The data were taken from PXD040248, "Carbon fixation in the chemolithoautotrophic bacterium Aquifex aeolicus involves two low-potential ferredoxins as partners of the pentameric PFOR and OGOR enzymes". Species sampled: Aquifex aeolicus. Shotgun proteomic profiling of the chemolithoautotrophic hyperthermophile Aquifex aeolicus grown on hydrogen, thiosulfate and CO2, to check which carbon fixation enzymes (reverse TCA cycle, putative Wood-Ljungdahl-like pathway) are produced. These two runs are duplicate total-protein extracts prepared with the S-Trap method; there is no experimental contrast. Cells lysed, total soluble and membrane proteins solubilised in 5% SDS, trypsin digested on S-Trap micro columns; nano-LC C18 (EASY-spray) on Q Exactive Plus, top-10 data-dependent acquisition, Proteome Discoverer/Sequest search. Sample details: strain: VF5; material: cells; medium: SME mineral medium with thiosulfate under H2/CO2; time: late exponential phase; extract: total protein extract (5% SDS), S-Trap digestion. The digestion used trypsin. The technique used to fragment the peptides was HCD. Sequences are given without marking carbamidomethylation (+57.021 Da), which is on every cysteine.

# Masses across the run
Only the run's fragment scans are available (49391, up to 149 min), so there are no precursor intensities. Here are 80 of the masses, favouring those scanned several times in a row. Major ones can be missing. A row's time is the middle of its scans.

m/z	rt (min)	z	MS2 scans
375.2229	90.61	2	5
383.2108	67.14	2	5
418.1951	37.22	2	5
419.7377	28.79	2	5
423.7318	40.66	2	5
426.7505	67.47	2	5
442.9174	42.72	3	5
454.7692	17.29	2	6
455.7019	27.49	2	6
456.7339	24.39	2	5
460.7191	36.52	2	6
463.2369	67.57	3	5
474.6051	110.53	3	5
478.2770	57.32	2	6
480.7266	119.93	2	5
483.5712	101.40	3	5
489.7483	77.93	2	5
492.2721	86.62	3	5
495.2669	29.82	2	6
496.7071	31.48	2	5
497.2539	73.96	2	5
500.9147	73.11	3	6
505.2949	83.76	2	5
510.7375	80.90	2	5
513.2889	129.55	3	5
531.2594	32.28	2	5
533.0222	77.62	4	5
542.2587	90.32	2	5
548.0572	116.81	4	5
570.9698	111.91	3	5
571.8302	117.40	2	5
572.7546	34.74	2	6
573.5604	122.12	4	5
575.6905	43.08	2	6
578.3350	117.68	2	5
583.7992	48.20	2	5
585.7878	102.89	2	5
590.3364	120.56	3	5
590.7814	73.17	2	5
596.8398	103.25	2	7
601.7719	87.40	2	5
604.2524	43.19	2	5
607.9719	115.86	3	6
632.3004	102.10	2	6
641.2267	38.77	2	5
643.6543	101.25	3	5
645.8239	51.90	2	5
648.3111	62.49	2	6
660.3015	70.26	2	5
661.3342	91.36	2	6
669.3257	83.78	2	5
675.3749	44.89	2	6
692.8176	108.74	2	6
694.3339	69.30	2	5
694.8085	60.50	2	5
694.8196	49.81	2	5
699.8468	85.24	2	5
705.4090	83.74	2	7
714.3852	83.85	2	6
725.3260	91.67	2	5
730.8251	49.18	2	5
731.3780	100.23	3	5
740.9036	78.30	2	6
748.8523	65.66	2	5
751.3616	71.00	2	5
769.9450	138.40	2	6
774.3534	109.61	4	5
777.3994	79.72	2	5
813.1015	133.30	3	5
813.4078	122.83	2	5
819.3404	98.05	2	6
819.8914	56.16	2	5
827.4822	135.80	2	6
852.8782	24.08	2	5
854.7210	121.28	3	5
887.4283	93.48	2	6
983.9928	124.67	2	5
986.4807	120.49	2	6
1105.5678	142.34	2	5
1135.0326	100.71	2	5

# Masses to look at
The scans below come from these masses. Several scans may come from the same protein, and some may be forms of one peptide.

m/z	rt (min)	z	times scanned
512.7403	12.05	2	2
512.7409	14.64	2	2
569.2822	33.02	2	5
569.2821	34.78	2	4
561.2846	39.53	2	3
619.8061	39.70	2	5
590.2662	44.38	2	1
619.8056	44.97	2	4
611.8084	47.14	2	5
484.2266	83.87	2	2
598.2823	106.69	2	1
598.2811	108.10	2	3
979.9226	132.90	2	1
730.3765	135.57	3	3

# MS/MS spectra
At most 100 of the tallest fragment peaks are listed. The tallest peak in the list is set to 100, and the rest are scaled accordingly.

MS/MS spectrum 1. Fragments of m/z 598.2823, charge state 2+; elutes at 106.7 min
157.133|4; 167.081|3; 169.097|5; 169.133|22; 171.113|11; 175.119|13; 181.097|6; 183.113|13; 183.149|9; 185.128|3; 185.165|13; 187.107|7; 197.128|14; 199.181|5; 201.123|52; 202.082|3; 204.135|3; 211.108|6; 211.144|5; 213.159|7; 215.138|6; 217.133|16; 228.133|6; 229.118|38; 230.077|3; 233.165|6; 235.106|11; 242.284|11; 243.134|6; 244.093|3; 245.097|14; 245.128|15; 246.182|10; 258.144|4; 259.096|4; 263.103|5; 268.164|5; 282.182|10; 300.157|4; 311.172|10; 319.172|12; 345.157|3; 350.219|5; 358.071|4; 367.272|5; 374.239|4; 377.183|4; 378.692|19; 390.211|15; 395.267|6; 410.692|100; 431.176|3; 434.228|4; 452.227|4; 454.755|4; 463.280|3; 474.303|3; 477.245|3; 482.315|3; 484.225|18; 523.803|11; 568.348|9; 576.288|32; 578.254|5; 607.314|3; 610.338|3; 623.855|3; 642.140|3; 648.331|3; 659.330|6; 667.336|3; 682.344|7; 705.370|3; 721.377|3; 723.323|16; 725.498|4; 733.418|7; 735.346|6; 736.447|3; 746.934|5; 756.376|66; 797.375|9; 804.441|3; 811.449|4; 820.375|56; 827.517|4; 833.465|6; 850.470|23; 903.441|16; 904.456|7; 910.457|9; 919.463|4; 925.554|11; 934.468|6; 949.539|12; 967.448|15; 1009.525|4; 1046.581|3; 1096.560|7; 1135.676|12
Peak labels: 175.119 = y1; 319.172 = y3; 390.211 = y4; 576.288 = y5; 723.323 = y6; 820.375 = y7; 410.692 = y7^2+; 967.448 = y8; 484.225 = y8^2+; 229.118 = b2; 659.330 = y6-CH4SO; 756.376 = y7-CH4SO; 378.692 = y7-CH4SO^2+; 903.441 = y8-CH4SO; 452.227 = y8-CH4SO^2+; 211.108 = b2-H2O; 201.123 = a2; 431.176 = internal PM[+15.9949]W
Top candidate: EVFPM[+15.9949]WAGSR (0.99)
Source protein: Ferredoxin oxidoreductase alpha subunit (forA1, O67254)

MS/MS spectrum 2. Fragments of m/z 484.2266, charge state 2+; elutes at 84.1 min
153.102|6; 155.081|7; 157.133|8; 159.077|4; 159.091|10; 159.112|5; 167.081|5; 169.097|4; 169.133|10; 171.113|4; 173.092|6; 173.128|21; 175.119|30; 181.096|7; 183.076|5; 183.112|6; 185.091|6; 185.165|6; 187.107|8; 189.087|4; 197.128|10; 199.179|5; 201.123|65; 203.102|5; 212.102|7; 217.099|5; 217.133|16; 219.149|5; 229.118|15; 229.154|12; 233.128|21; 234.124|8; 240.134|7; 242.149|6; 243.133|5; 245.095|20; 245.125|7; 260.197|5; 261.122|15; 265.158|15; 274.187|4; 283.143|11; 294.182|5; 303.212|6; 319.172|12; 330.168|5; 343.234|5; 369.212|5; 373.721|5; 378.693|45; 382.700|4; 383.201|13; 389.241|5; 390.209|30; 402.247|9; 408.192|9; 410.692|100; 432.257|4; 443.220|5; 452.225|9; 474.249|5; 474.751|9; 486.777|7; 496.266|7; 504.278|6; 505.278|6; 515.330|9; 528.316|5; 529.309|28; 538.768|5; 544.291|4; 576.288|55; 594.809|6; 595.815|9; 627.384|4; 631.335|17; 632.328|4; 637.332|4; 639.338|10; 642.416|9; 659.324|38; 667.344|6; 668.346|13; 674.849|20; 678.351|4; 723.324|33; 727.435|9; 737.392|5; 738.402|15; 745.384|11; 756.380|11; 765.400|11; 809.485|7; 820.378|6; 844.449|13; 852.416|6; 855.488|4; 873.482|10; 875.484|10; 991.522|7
Relative to scan 1, this peptide measures about 228.11 Da lighter. Recurring here: scan 1's y1, y3, y4, y5, y6, y7 and y7^2+.
Peak labels: 175.119 = y1; 319.172 = y3; 390.209 = y4; 576.288 = y5; 723.324 = y6; 820.378 = y7; 410.692 = y7^2+; 245.125 = b2; 659.324 = y6-CH4SO; 756.380 = y7-CH4SO; 378.693 = y7-CH4SO^2+; 217.133 = a2; 452.225 = p-CH4SO^2+; 159.091 = imm. W
Top candidate: FPM[+15.9949]WAGSR (0.99)
Source protein: Ferredoxin oxidoreductase alpha subunit (forA1, O67254)

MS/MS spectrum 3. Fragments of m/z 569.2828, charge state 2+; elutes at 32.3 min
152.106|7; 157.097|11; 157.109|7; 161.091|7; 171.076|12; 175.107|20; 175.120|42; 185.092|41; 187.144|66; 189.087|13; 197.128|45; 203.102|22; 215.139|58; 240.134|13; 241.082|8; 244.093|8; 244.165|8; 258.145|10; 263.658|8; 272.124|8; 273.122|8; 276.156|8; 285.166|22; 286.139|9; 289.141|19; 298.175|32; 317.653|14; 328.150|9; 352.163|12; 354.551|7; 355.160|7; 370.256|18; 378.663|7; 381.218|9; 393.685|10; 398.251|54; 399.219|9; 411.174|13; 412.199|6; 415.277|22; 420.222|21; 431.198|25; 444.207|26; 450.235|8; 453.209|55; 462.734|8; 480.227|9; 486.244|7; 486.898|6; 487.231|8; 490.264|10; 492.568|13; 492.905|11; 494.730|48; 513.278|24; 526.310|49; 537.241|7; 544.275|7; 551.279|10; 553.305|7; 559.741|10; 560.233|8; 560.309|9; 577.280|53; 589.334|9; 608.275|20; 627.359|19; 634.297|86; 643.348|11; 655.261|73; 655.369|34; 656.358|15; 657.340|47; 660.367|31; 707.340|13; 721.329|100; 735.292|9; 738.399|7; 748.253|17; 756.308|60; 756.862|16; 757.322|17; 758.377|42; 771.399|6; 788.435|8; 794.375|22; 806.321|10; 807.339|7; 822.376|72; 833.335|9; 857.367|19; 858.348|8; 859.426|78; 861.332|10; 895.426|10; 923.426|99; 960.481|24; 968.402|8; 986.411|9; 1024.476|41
Peak labels: 175.120 = y1; 480.227 = y4; 577.280 = y5; 289.141 = y5^2+; 634.297 = y6; 317.653 = y6^2+; 721.329 = y7; 822.376 = y8; 923.426 = y9; 1024.476 = y10; 215.139 = b2; 157.109 = y1-H2O; 513.278 = y5-CH4SO; 352.163 = y7-H2O^2+; 758.377 = y8-CH4SO; 859.426 = y9-CH4SO; 453.209 = y9-H2O^2+; 197.128 = b2-H2O; 298.175 = b3-H2O; 399.219 = b4-H2O; 187.144 = a2
Top candidate: ITTTSGPGTM[+15.9949]R (0.99)
Source protein: Ferredoxin oxidoreductase alpha subunit (forA1, O67254)

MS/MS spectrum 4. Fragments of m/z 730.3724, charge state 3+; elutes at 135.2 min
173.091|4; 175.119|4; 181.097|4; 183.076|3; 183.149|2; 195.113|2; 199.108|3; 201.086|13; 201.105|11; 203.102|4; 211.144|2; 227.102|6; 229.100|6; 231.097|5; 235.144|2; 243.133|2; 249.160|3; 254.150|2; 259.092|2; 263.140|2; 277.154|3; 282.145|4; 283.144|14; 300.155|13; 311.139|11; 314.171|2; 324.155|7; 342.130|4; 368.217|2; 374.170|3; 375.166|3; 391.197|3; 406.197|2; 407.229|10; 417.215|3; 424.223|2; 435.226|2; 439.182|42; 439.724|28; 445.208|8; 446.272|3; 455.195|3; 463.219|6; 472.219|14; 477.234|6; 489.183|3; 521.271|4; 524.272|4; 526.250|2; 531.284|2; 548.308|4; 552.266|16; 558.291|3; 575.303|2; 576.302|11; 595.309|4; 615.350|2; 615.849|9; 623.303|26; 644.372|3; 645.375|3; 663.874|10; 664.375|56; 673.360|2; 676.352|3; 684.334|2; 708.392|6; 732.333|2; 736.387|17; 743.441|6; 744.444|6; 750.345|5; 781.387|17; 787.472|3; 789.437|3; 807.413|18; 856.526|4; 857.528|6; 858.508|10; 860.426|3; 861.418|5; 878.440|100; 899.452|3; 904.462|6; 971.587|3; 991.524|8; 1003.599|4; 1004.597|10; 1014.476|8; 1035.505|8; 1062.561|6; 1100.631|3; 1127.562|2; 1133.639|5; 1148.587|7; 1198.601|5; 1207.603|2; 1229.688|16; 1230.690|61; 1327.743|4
Peak labels: 407.229 = y3; 521.271 = y4; 684.334 = y5; 781.387 = y6; 391.197 = y6^2+; 878.440 = y7; 439.724 = y7^2+; 991.524 = y8; 1062.561 = y9; 807.413 = y14^2+; 201.086 = b2; 300.155 = b3; 463.219 = b4; 576.302 = b5; 673.360 = b6; 899.452 = b8; 1014.476 = b9; 1127.562 = b10; 1198.601 = b11; 861.418 = y7-NH3; 183.076 = b2-H2O; 282.145 = b3-H2O; 445.208 = b4-H2O; 558.291 = b5-H2O; 173.091 = a2; 435.226 = a4; 548.308 = a5; 324.155 = internal PPE; 342.130 = internal PED; 375.166 = internal PYN; 439.182 = internal PPED; 472.219 = internal PPYN; 526.250 = internal PEDIA; 552.266 = internal PPEDI; 623.303 = internal PPEDIA; 732.333 = internal PPYNPY
Top candidate: EAVYLPPEDIALPPYNPYK (0.90)
Source protein: Ferredoxin oxidoreductase alpha subunit (forA1, O67254)
Probable second peptide in the scan: YFLMDITGIEEK, charge 2, m/z 729.86; its peaks: 311.139 = b2; 424.223 = b3; 575.303 = y5; 676.352 = y6; 789.437 = y7; 904.462 = y8; 1035.505 = y9; 1148.587 = y10

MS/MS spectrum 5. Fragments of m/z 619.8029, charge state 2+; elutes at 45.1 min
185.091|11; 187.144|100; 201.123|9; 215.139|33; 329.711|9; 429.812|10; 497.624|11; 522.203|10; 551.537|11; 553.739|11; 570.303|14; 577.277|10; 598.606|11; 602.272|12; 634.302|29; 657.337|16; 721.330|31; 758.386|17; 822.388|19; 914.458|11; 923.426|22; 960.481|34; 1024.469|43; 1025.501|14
Against scan 3, this peptide measures about 101.04 Da heavier. Shared peaks include scan 3's y5, y6, y7, y9 and y10.
Peak labels: 577.277 = y5; 634.302 = y6; 721.330 = y7; 923.426 = y9; 1024.469 = y10; 215.139 = b2; 570.303 = y6-CH4SO; 960.481 = y10-CH4SO; 187.144 = a2
Top candidate: TITTTSGPGTM[+15.9949]R (0.98)
Source protein: Ferredoxin oxidoreductase alpha subunit (forA1, O67254)

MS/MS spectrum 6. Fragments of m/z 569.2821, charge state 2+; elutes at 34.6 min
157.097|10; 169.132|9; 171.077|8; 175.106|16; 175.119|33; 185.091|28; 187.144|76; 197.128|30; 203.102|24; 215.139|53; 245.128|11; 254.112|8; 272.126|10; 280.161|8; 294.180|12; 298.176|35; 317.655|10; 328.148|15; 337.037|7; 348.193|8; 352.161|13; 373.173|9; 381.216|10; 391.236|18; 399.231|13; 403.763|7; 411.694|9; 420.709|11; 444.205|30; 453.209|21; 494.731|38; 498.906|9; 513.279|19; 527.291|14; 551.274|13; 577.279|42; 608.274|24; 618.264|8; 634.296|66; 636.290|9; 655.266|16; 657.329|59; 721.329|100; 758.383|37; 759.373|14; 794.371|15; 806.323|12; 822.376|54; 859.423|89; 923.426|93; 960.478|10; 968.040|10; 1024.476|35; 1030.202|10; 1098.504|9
Same precursor as scan 3, but 2 min later. Recurring here: that scan's y1, y5, y6, y6^2+, y7, y8, y9 and y10.
Peak labels: 175.119 = y1; 577.279 = y5; 634.296 = y6; 317.655 = y6^2+; 721.329 = y7; 822.376 = y8; 411.694 = y8^2+; 923.426 = y9; 1024.476 = y10; 215.139 = b2; 513.279 = y5-CH4SO; 657.329 = y7-CH4SO; 352.161 = y7-H2O^2+; 758.383 = y8-CH4SO; 859.423 = y9-CH4SO; 453.209 = y9-H2O^2+; 960.478 = y10-CH4SO; 197.128 = b2-H2O; 298.176 = b3-H2O; 399.231 = b4-H2O; 187.144 = a2; 175.106 = internal TT-CO; 185.091 = internal TT-H2O; 203.102 = internal TT
Top candidate: ITTTSGPGTM[+15.9949]R (0.98)
Source protein: Ferredoxin oxidoreductase alpha subunit (forA1, O67254)

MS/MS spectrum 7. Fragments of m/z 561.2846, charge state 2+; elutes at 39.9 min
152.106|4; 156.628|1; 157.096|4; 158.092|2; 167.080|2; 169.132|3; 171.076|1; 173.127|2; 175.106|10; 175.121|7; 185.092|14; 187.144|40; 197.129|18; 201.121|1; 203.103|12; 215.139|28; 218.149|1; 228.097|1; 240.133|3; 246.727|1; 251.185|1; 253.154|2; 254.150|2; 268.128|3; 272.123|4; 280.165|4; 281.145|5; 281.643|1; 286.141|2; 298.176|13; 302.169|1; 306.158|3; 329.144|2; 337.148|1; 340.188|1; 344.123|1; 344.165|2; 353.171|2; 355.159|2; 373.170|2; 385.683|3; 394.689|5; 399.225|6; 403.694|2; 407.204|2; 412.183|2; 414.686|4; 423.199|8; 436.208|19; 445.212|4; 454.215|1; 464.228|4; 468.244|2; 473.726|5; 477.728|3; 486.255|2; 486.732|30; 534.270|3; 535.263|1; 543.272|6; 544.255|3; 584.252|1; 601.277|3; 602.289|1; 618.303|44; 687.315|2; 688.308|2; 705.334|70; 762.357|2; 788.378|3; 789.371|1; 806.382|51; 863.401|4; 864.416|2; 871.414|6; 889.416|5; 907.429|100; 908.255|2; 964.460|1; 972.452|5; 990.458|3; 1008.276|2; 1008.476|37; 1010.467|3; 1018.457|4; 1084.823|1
Compared with scan 6, the neutral mass is about 16.00 Da lighter. The peaks in common include scan 6's b2 and y1. Moved by the same mass, divided by the ion's charge: scan 6's y6 to 618.303, y7 to 705.334, y8 to 806.382, y8^2+ to 403.694, y9 to 907.429.
Peak labels: 175.121 = y1; 306.158 = y2; 407.204 = y3; 464.228 = y4; 281.145 = y5^2+; 618.303 = y6; 705.334 = y7; 353.171 = y7^2+; 806.382 = y8; 403.694 = y8^2+; 907.429 = y9; 454.215 = y9^2+; 1008.476 = y10; 215.139 = b2; 158.092 = y1-NH3; 544.255 = y5-NH3; 601.277 = y6-NH3; 688.308 = y7-NH3; 344.165 = y7-H2O^2+; 788.378 = y8-H2O; 394.689 = y8-H2O^2+; 889.416 = y9-H2O; 445.212 = y9-H2O^2+; 990.458 = y10-H2O; 197.129 = b2-H2O; 298.176 = b3-H2O; 399.225 = b4-H2O; 486.255 = b5-H2O; 543.272 = b6-H2O; 187.144 = a2; 175.106 = internal TT-CO; 185.092 = internal TT-H2O; 203.103 = internal TT
Top candidate: ITTTSGPGTMR (0.99)
Source protein: Ferredoxin oxidoreductase alpha subunit (forA1, O67254)

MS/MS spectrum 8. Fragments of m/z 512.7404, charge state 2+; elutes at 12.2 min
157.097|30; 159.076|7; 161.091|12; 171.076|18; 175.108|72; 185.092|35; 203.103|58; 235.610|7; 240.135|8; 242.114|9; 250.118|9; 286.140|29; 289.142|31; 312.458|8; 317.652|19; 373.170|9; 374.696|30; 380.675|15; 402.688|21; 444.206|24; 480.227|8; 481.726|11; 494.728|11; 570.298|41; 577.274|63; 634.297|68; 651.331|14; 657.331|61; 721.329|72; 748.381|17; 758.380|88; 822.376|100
Against scan 6, this peptide measures about 113.08 Da lighter. Shared peaks include scan 6's y5, y6, y6^2+, y7 and y8.
Peak labels: 480.227 = y4; 577.274 = y5; 289.142 = y5^2+; 634.297 = y6; 317.652 = y6^2+; 721.329 = y7; 822.376 = y8; 203.103 = b2; 570.298 = y6-CH4SO; 657.331 = y7-CH4SO; 758.380 = y8-CH4SO; 402.688 = y8-H2O^2+; 185.092 = b2-H2O; 286.140 = b3-H2O; 373.170 = b4-H2O; 175.108 = a2; 159.076 = internal GT; 242.114 = internal SGP
Top candidate: TTTSGPGTM[+15.9949]R (0.99)
Source protein: Ferredoxin oxidoreductase alpha subunit (forA1, O67254)

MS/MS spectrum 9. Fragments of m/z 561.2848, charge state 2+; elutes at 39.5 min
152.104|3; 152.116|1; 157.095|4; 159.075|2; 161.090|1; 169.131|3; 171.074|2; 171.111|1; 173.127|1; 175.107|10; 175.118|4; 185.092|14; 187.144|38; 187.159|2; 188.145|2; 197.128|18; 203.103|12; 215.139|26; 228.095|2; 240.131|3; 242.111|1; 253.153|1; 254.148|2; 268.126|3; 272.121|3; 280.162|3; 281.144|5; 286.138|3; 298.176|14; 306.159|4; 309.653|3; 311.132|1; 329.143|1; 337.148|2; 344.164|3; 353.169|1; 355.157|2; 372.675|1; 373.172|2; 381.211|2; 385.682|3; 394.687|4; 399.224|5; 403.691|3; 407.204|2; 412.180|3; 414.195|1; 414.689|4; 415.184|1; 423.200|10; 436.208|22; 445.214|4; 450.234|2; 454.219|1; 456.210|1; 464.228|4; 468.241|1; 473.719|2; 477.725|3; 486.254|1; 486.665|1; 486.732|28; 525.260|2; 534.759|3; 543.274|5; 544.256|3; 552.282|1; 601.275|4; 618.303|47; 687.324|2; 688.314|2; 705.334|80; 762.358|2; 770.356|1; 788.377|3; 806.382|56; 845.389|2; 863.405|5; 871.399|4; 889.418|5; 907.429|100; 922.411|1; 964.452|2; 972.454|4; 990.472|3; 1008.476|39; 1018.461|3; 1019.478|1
The same precursor as scan 7 and at about the same time. Shared peaks include that scan's y6, y7, y7^2+, y8, y8^2+, y9, y9^2+ and y10.
Peak labels: 175.118 = y1; 306.159 = y2; 407.204 = y3; 464.228 = y4; 281.144 = y5^2+; 618.303 = y6; 309.653 = y6^2+; 705.334 = y7; 353.169 = y7^2+; 806.382 = y8; 403.691 = y8^2+; 907.429 = y9; 454.219 = y9^2+; 1008.476 = y10; 215.139 = b2; 544.256 = y5-NH3; 601.275 = y6-NH3; 687.324 = y7-H2O; 688.314 = y7-NH3; 344.164 = y7-H2O^2+; 788.377 = y8-H2O; 394.687 = y8-H2O^2+; 889.418 = y9-H2O; 445.214 = y9-H2O^2+; 990.472 = y10-H2O; 197.128 = b2-H2O; 298.176 = b3-H2O; 399.224 = b4-H2O; 486.254 = b5-H2O; 543.274 = b6-H2O; 187.144 = a2; 552.282 = p-H2O^2+; 159.075 = internal GT; 175.107 = internal TT-CO; 185.092 = internal TT-H2O; 203.103 = internal TT; 242.111 = internal SGP
Top candidate: ITTTSGPGTMR (0.99)
Source protein: Ferredoxin oxidoreductase alpha subunit (forA1, O67254)

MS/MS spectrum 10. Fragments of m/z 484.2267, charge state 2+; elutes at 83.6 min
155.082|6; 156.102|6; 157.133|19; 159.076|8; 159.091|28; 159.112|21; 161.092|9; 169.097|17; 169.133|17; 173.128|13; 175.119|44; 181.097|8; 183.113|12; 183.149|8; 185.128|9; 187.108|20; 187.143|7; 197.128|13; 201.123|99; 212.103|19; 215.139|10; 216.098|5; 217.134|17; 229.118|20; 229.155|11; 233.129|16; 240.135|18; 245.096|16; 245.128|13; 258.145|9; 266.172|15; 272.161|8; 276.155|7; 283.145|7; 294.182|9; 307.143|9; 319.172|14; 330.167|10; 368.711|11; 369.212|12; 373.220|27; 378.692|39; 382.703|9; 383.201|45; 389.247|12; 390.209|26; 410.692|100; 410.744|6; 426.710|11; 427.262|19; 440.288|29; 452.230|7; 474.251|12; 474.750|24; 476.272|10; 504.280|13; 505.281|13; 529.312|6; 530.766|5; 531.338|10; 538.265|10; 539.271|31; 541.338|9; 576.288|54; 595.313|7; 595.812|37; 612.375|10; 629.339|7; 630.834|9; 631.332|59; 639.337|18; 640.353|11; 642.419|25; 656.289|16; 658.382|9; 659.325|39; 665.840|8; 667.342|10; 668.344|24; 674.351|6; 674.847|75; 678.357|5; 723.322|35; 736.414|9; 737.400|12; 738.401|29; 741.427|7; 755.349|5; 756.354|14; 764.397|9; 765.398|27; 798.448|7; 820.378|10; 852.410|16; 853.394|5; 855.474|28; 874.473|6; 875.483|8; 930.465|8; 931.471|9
The same precursor as scan 2 and at about the same time. The peaks in common include scan 2's b2, y1, y3, y4, y5, y6, y7 and y7^2+.
Peak labels: 175.119 = y1; 319.172 = y3; 390.209 = y4; 576.288 = y5; 723.322 = y6; 820.378 = y7; 410.692 = y7^2+; 245.128 = b2; 659.325 = y6-CH4SO; 378.692 = y7-CH4SO^2+; 217.134 = a2; 159.091 = imm. W
Top candidate: FPM[+15.9949]WAGSR (0.99)
Source protein: Ferredoxin oxidoreductase alpha subunit (forA1, O67254)

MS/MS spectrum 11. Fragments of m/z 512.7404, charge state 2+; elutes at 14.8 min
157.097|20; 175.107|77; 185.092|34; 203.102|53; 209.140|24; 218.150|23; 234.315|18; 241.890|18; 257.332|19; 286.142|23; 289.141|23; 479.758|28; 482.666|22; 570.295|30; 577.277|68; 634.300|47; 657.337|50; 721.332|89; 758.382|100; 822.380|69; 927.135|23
Same precursor as scan 8, but 3 min later. The peaks in common include scan 8's b2, y5, y5^2+, y6, y7 and y8.
Peak labels: 577.277 = y5; 289.141 = y5^2+; 634.300 = y6; 721.332 = y7; 822.380 = y8; 203.102 = b2; 657.337 = y7-CH4SO; 758.382 = y8-CH4SO; 185.092 = b2-H2O; 286.142 = b3-H2O; 175.107 = a2
Top candidate: TTTSGPGTM[+15.9949]R (0.90)
Source protein: Ferredoxin oxidoreductase alpha subunit (forA1, O67254)

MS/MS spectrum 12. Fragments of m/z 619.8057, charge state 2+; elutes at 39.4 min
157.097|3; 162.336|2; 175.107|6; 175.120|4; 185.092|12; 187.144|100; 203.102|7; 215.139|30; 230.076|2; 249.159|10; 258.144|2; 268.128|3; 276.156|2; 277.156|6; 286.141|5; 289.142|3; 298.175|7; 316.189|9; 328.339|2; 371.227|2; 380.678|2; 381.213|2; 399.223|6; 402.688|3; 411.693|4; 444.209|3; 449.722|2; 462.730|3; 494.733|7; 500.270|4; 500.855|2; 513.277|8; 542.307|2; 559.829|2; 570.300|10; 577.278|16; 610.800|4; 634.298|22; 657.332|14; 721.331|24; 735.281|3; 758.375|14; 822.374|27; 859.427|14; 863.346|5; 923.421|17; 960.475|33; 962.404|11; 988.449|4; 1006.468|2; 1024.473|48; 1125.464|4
The same precursor as scan 5, but 6 min earlier. The peaks in common include that scan's b2, y5, y6, y7, y9 and y10.
Peak labels: 175.120 = y1; 577.278 = y5; 634.298 = y6; 721.331 = y7; 822.374 = y8; 411.693 = y8^2+; 923.421 = y9; 1024.473 = y10; 215.139 = b2; 316.189 = b3; 513.277 = y5-CH4SO; 570.300 = y6-CH4SO; 657.332 = y7-CH4SO; 758.375 = y8-CH4SO; 402.688 = y8-H2O^2+; 859.427 = y9-CH4SO; 960.475 = y10-CH4SO; 1006.468 = y10-H2O; 298.175 = b3-H2O; 399.223 = b4-H2O; 500.270 = b5-H2O; 187.144 = a2; 610.800 = p-H2O^2+; 175.107 = internal TT-CO; 185.092 = internal TT-H2O; 203.102 = internal TT
Top candidate: TITTTSGPGTM[+15.9949]R (0.98)
Source protein: Ferredoxin oxidoreductase alpha subunit (forA1, O67254)

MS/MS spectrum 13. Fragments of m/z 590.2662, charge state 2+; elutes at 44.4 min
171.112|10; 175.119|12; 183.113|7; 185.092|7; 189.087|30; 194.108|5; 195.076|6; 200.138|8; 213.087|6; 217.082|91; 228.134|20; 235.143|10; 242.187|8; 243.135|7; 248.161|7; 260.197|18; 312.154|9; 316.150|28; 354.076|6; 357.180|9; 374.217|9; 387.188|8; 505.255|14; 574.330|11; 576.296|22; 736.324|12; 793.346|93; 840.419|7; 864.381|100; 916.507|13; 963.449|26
Peak labels: 175.119 = y1; 374.217 = y4; 505.255 = y5; 576.296 = y6; 736.324 = y7; 793.346 = y8; 864.381 = y9; 963.449 = y10; 217.082 = b2; 316.150 = b3; 387.188 = b4; 189.087 = a2; 171.112 = internal VA; 228.134 = internal VAG; 357.180 = internal EVAG
Top candidate: SEVAGCAMAGAR (0.99)
Source protein: Ferredoxin oxidoreductase alpha subunit (forA1, O67254)

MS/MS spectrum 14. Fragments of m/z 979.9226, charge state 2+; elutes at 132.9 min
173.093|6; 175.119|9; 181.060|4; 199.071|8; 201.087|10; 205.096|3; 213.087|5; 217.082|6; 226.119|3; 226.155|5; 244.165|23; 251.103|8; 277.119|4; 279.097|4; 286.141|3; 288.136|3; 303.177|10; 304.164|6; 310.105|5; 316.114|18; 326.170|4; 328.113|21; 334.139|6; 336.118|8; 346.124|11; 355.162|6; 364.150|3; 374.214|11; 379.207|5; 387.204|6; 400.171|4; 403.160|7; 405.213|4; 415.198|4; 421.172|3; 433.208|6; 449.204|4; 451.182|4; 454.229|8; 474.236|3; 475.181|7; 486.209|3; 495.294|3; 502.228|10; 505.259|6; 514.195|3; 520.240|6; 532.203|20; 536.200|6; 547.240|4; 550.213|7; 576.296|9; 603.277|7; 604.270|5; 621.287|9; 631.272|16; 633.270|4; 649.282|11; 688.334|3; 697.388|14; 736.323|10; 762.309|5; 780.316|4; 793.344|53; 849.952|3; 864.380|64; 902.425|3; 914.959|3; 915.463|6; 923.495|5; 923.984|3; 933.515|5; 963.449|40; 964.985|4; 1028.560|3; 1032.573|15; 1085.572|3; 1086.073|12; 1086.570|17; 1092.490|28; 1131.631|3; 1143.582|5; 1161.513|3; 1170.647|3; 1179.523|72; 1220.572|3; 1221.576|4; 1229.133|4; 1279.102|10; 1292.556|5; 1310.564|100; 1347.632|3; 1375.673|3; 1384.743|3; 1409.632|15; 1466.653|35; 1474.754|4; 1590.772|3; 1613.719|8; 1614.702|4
Compared with scan 13, this peptide measures about 779.31 Da heavier. Shared peaks include that scan's y1, y4, y5, y6, y7, y8, y9 and y10.
Peak labels: 175.119 = y1; 303.177 = y3; 374.214 = y4; 505.259 = y5; 576.296 = y6; 736.323 = y7; 793.344 = y8; 864.380 = y9; 963.449 = y10; 1092.490 = y11; 1179.523 = y12; 1310.564 = y13; 1409.632 = y14; 1466.653 = y15; 1613.719 = y16; 217.082 = b2; 346.124 = b3; 550.213 = b5; 649.282 = b6; 780.316 = b7; 1161.513 = y12-H2O; 1292.556 = y13-H2O; 199.071 = b2-H2O; 328.113 = b3-H2O; 475.181 = b4-H2O; 532.203 = b5-H2O; 631.272 = b6-H2O; 762.309 = b7-H2O; 621.287 = a6; 205.096 = internal FG; 277.119 = internal EF; 288.136 = internal GVM; 304.164 = internal FGV; 334.139 = internal EFG; 364.150 = internal SEF; 421.172 = internal SEFG; 433.208 = internal EFGV
Top candidate: ESEFGVMSEVAGCAMAGAR (0.99)
Source protein: Ferredoxin oxidoreductase alpha subunit (forA1, O67254)

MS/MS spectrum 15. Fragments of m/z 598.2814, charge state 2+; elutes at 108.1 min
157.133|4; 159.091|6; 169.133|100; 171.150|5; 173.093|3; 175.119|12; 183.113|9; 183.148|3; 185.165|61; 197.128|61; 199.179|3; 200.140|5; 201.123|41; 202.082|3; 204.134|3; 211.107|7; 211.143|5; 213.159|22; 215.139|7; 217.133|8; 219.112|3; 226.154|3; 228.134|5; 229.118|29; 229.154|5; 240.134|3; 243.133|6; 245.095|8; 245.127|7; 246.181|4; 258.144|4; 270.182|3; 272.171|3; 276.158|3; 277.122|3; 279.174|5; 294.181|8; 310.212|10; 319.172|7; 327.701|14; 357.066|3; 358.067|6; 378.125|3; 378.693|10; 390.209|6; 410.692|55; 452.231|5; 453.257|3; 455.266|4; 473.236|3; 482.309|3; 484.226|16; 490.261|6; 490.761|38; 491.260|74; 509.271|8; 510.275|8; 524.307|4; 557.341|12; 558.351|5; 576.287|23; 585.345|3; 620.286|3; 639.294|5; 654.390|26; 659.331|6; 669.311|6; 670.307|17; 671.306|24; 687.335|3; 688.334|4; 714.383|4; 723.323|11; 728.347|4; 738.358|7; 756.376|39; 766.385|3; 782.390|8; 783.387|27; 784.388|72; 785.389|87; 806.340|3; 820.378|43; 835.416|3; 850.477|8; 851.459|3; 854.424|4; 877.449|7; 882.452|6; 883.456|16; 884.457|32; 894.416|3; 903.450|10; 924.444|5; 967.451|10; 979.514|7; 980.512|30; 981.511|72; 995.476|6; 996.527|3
Same precursor as scan 1. Recurring here: that scan's y3, y4, y5, y6, y7, y7^2+, y8 and y8^2+.
Peak labels: 175.119 = y1; 319.172 = y3; 390.209 = y4; 576.287 = y5; 723.323 = y6; 820.378 = y7; 410.692 = y7^2+; 967.451 = y8; 484.226 = y8^2+; 229.118 = b2; 473.236 = b4; 245.127 = y2-NH3; 756.376 = y7-CH4SO; 378.693 = y7-CH4SO^2+; 903.450 = y8-CH4SO; 211.107 = b2-H2O; 201.123 = a2; 159.091 = imm. W
Top candidate: EVFPM[+15.9949]WAGSR (0.99)
Source protein: Ferredoxin oxidoreductase alpha subunit (forA1, O67254)

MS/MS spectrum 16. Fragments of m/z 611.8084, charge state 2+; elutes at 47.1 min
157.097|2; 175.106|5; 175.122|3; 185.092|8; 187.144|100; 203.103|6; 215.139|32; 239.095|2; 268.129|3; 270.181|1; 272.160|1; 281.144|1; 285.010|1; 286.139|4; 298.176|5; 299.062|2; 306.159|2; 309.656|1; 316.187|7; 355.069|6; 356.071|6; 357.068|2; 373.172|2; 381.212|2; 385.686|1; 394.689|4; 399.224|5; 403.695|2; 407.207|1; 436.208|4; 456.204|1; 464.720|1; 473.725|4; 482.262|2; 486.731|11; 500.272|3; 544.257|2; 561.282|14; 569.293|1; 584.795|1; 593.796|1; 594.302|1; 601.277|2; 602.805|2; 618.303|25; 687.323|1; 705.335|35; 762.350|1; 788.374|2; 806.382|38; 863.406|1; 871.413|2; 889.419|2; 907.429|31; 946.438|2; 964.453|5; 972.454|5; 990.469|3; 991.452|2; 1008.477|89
Compared with scan 5, this peptide measures about 15.99 Da lighter. Recurring here: scan 5's b2. Moved by the same mass: scan 5's y5 to 561.282, y6 to 618.303, y7 to 705.335, y9 to 907.429, y10 to 1008.477.
Peak labels: 175.122 = y1; 306.159 = y2; 407.207 = y3; 561.282 = y5; 618.303 = y6; 309.656 = y6^2+; 705.335 = y7; 806.382 = y8; 403.695 = y8^2+; 907.429 = y9; 1008.477 = y10; 215.139 = b2; 316.187 = b3; 544.257 = y5-NH3; 601.277 = y6-NH3; 687.323 = y7-H2O; 788.374 = y8-H2O; 394.689 = y8-H2O^2+; 889.419 = y9-H2O; 990.469 = y10-H2O; 991.452 = y10-NH3; 298.176 = b3-H2O; 399.224 = b4-H2O; 500.272 = b5-H2O; 187.144 = a2; 602.805 = p-H2O^2+; 175.106 = internal TT-CO; 185.092 = internal TT-H2O; 203.103 = internal TT
Top candidate: TITTTSGPGTMR (0.99)
Source protein: Ferredoxin oxidoreductase alpha subunit (forA1, O67254)

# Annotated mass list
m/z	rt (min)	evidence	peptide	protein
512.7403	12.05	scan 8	TTTSGPGTM[+15.9949]R	forA1
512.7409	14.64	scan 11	TTTSGPGTM[+15.9949]R	forA1
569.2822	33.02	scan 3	ITTTSGPGTM[+15.9949]R	forA1
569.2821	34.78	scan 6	ITTTSGPGTM[+15.9949]R	forA1
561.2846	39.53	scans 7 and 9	ITTTSGPGTMR	forA1
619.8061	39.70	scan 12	TITTTSGPGTM[+15.9949]R	forA1
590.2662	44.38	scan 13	SEVAGCAMAGAR	forA1
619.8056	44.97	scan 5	TITTTSGPGTM[+15.9949]R	forA1
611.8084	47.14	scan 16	TITTTSGPGTMR	forA1
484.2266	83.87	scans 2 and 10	FPM[+15.9949]WAGSR	forA1
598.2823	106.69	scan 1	EVFPM[+15.9949]WAGSR	forA1
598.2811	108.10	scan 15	EVFPM[+15.9949]WAGSR	forA1
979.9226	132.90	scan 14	ESEFGVMSEVAGCAMAGAR	forA1
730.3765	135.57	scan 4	EAVYLPPEDIALPPYNPYK	forA1

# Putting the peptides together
- Scans 1, 2, 3, 4, 5, 6, 7, 8, 9, 10, 11, 12, 13, 14, 15 and 16: 8 peptides of Ferredoxin oxidoreductase alpha subunit (forA1, O67254). These scans cover residues 85-115, 118-127 and 205-223 of its 404 residues.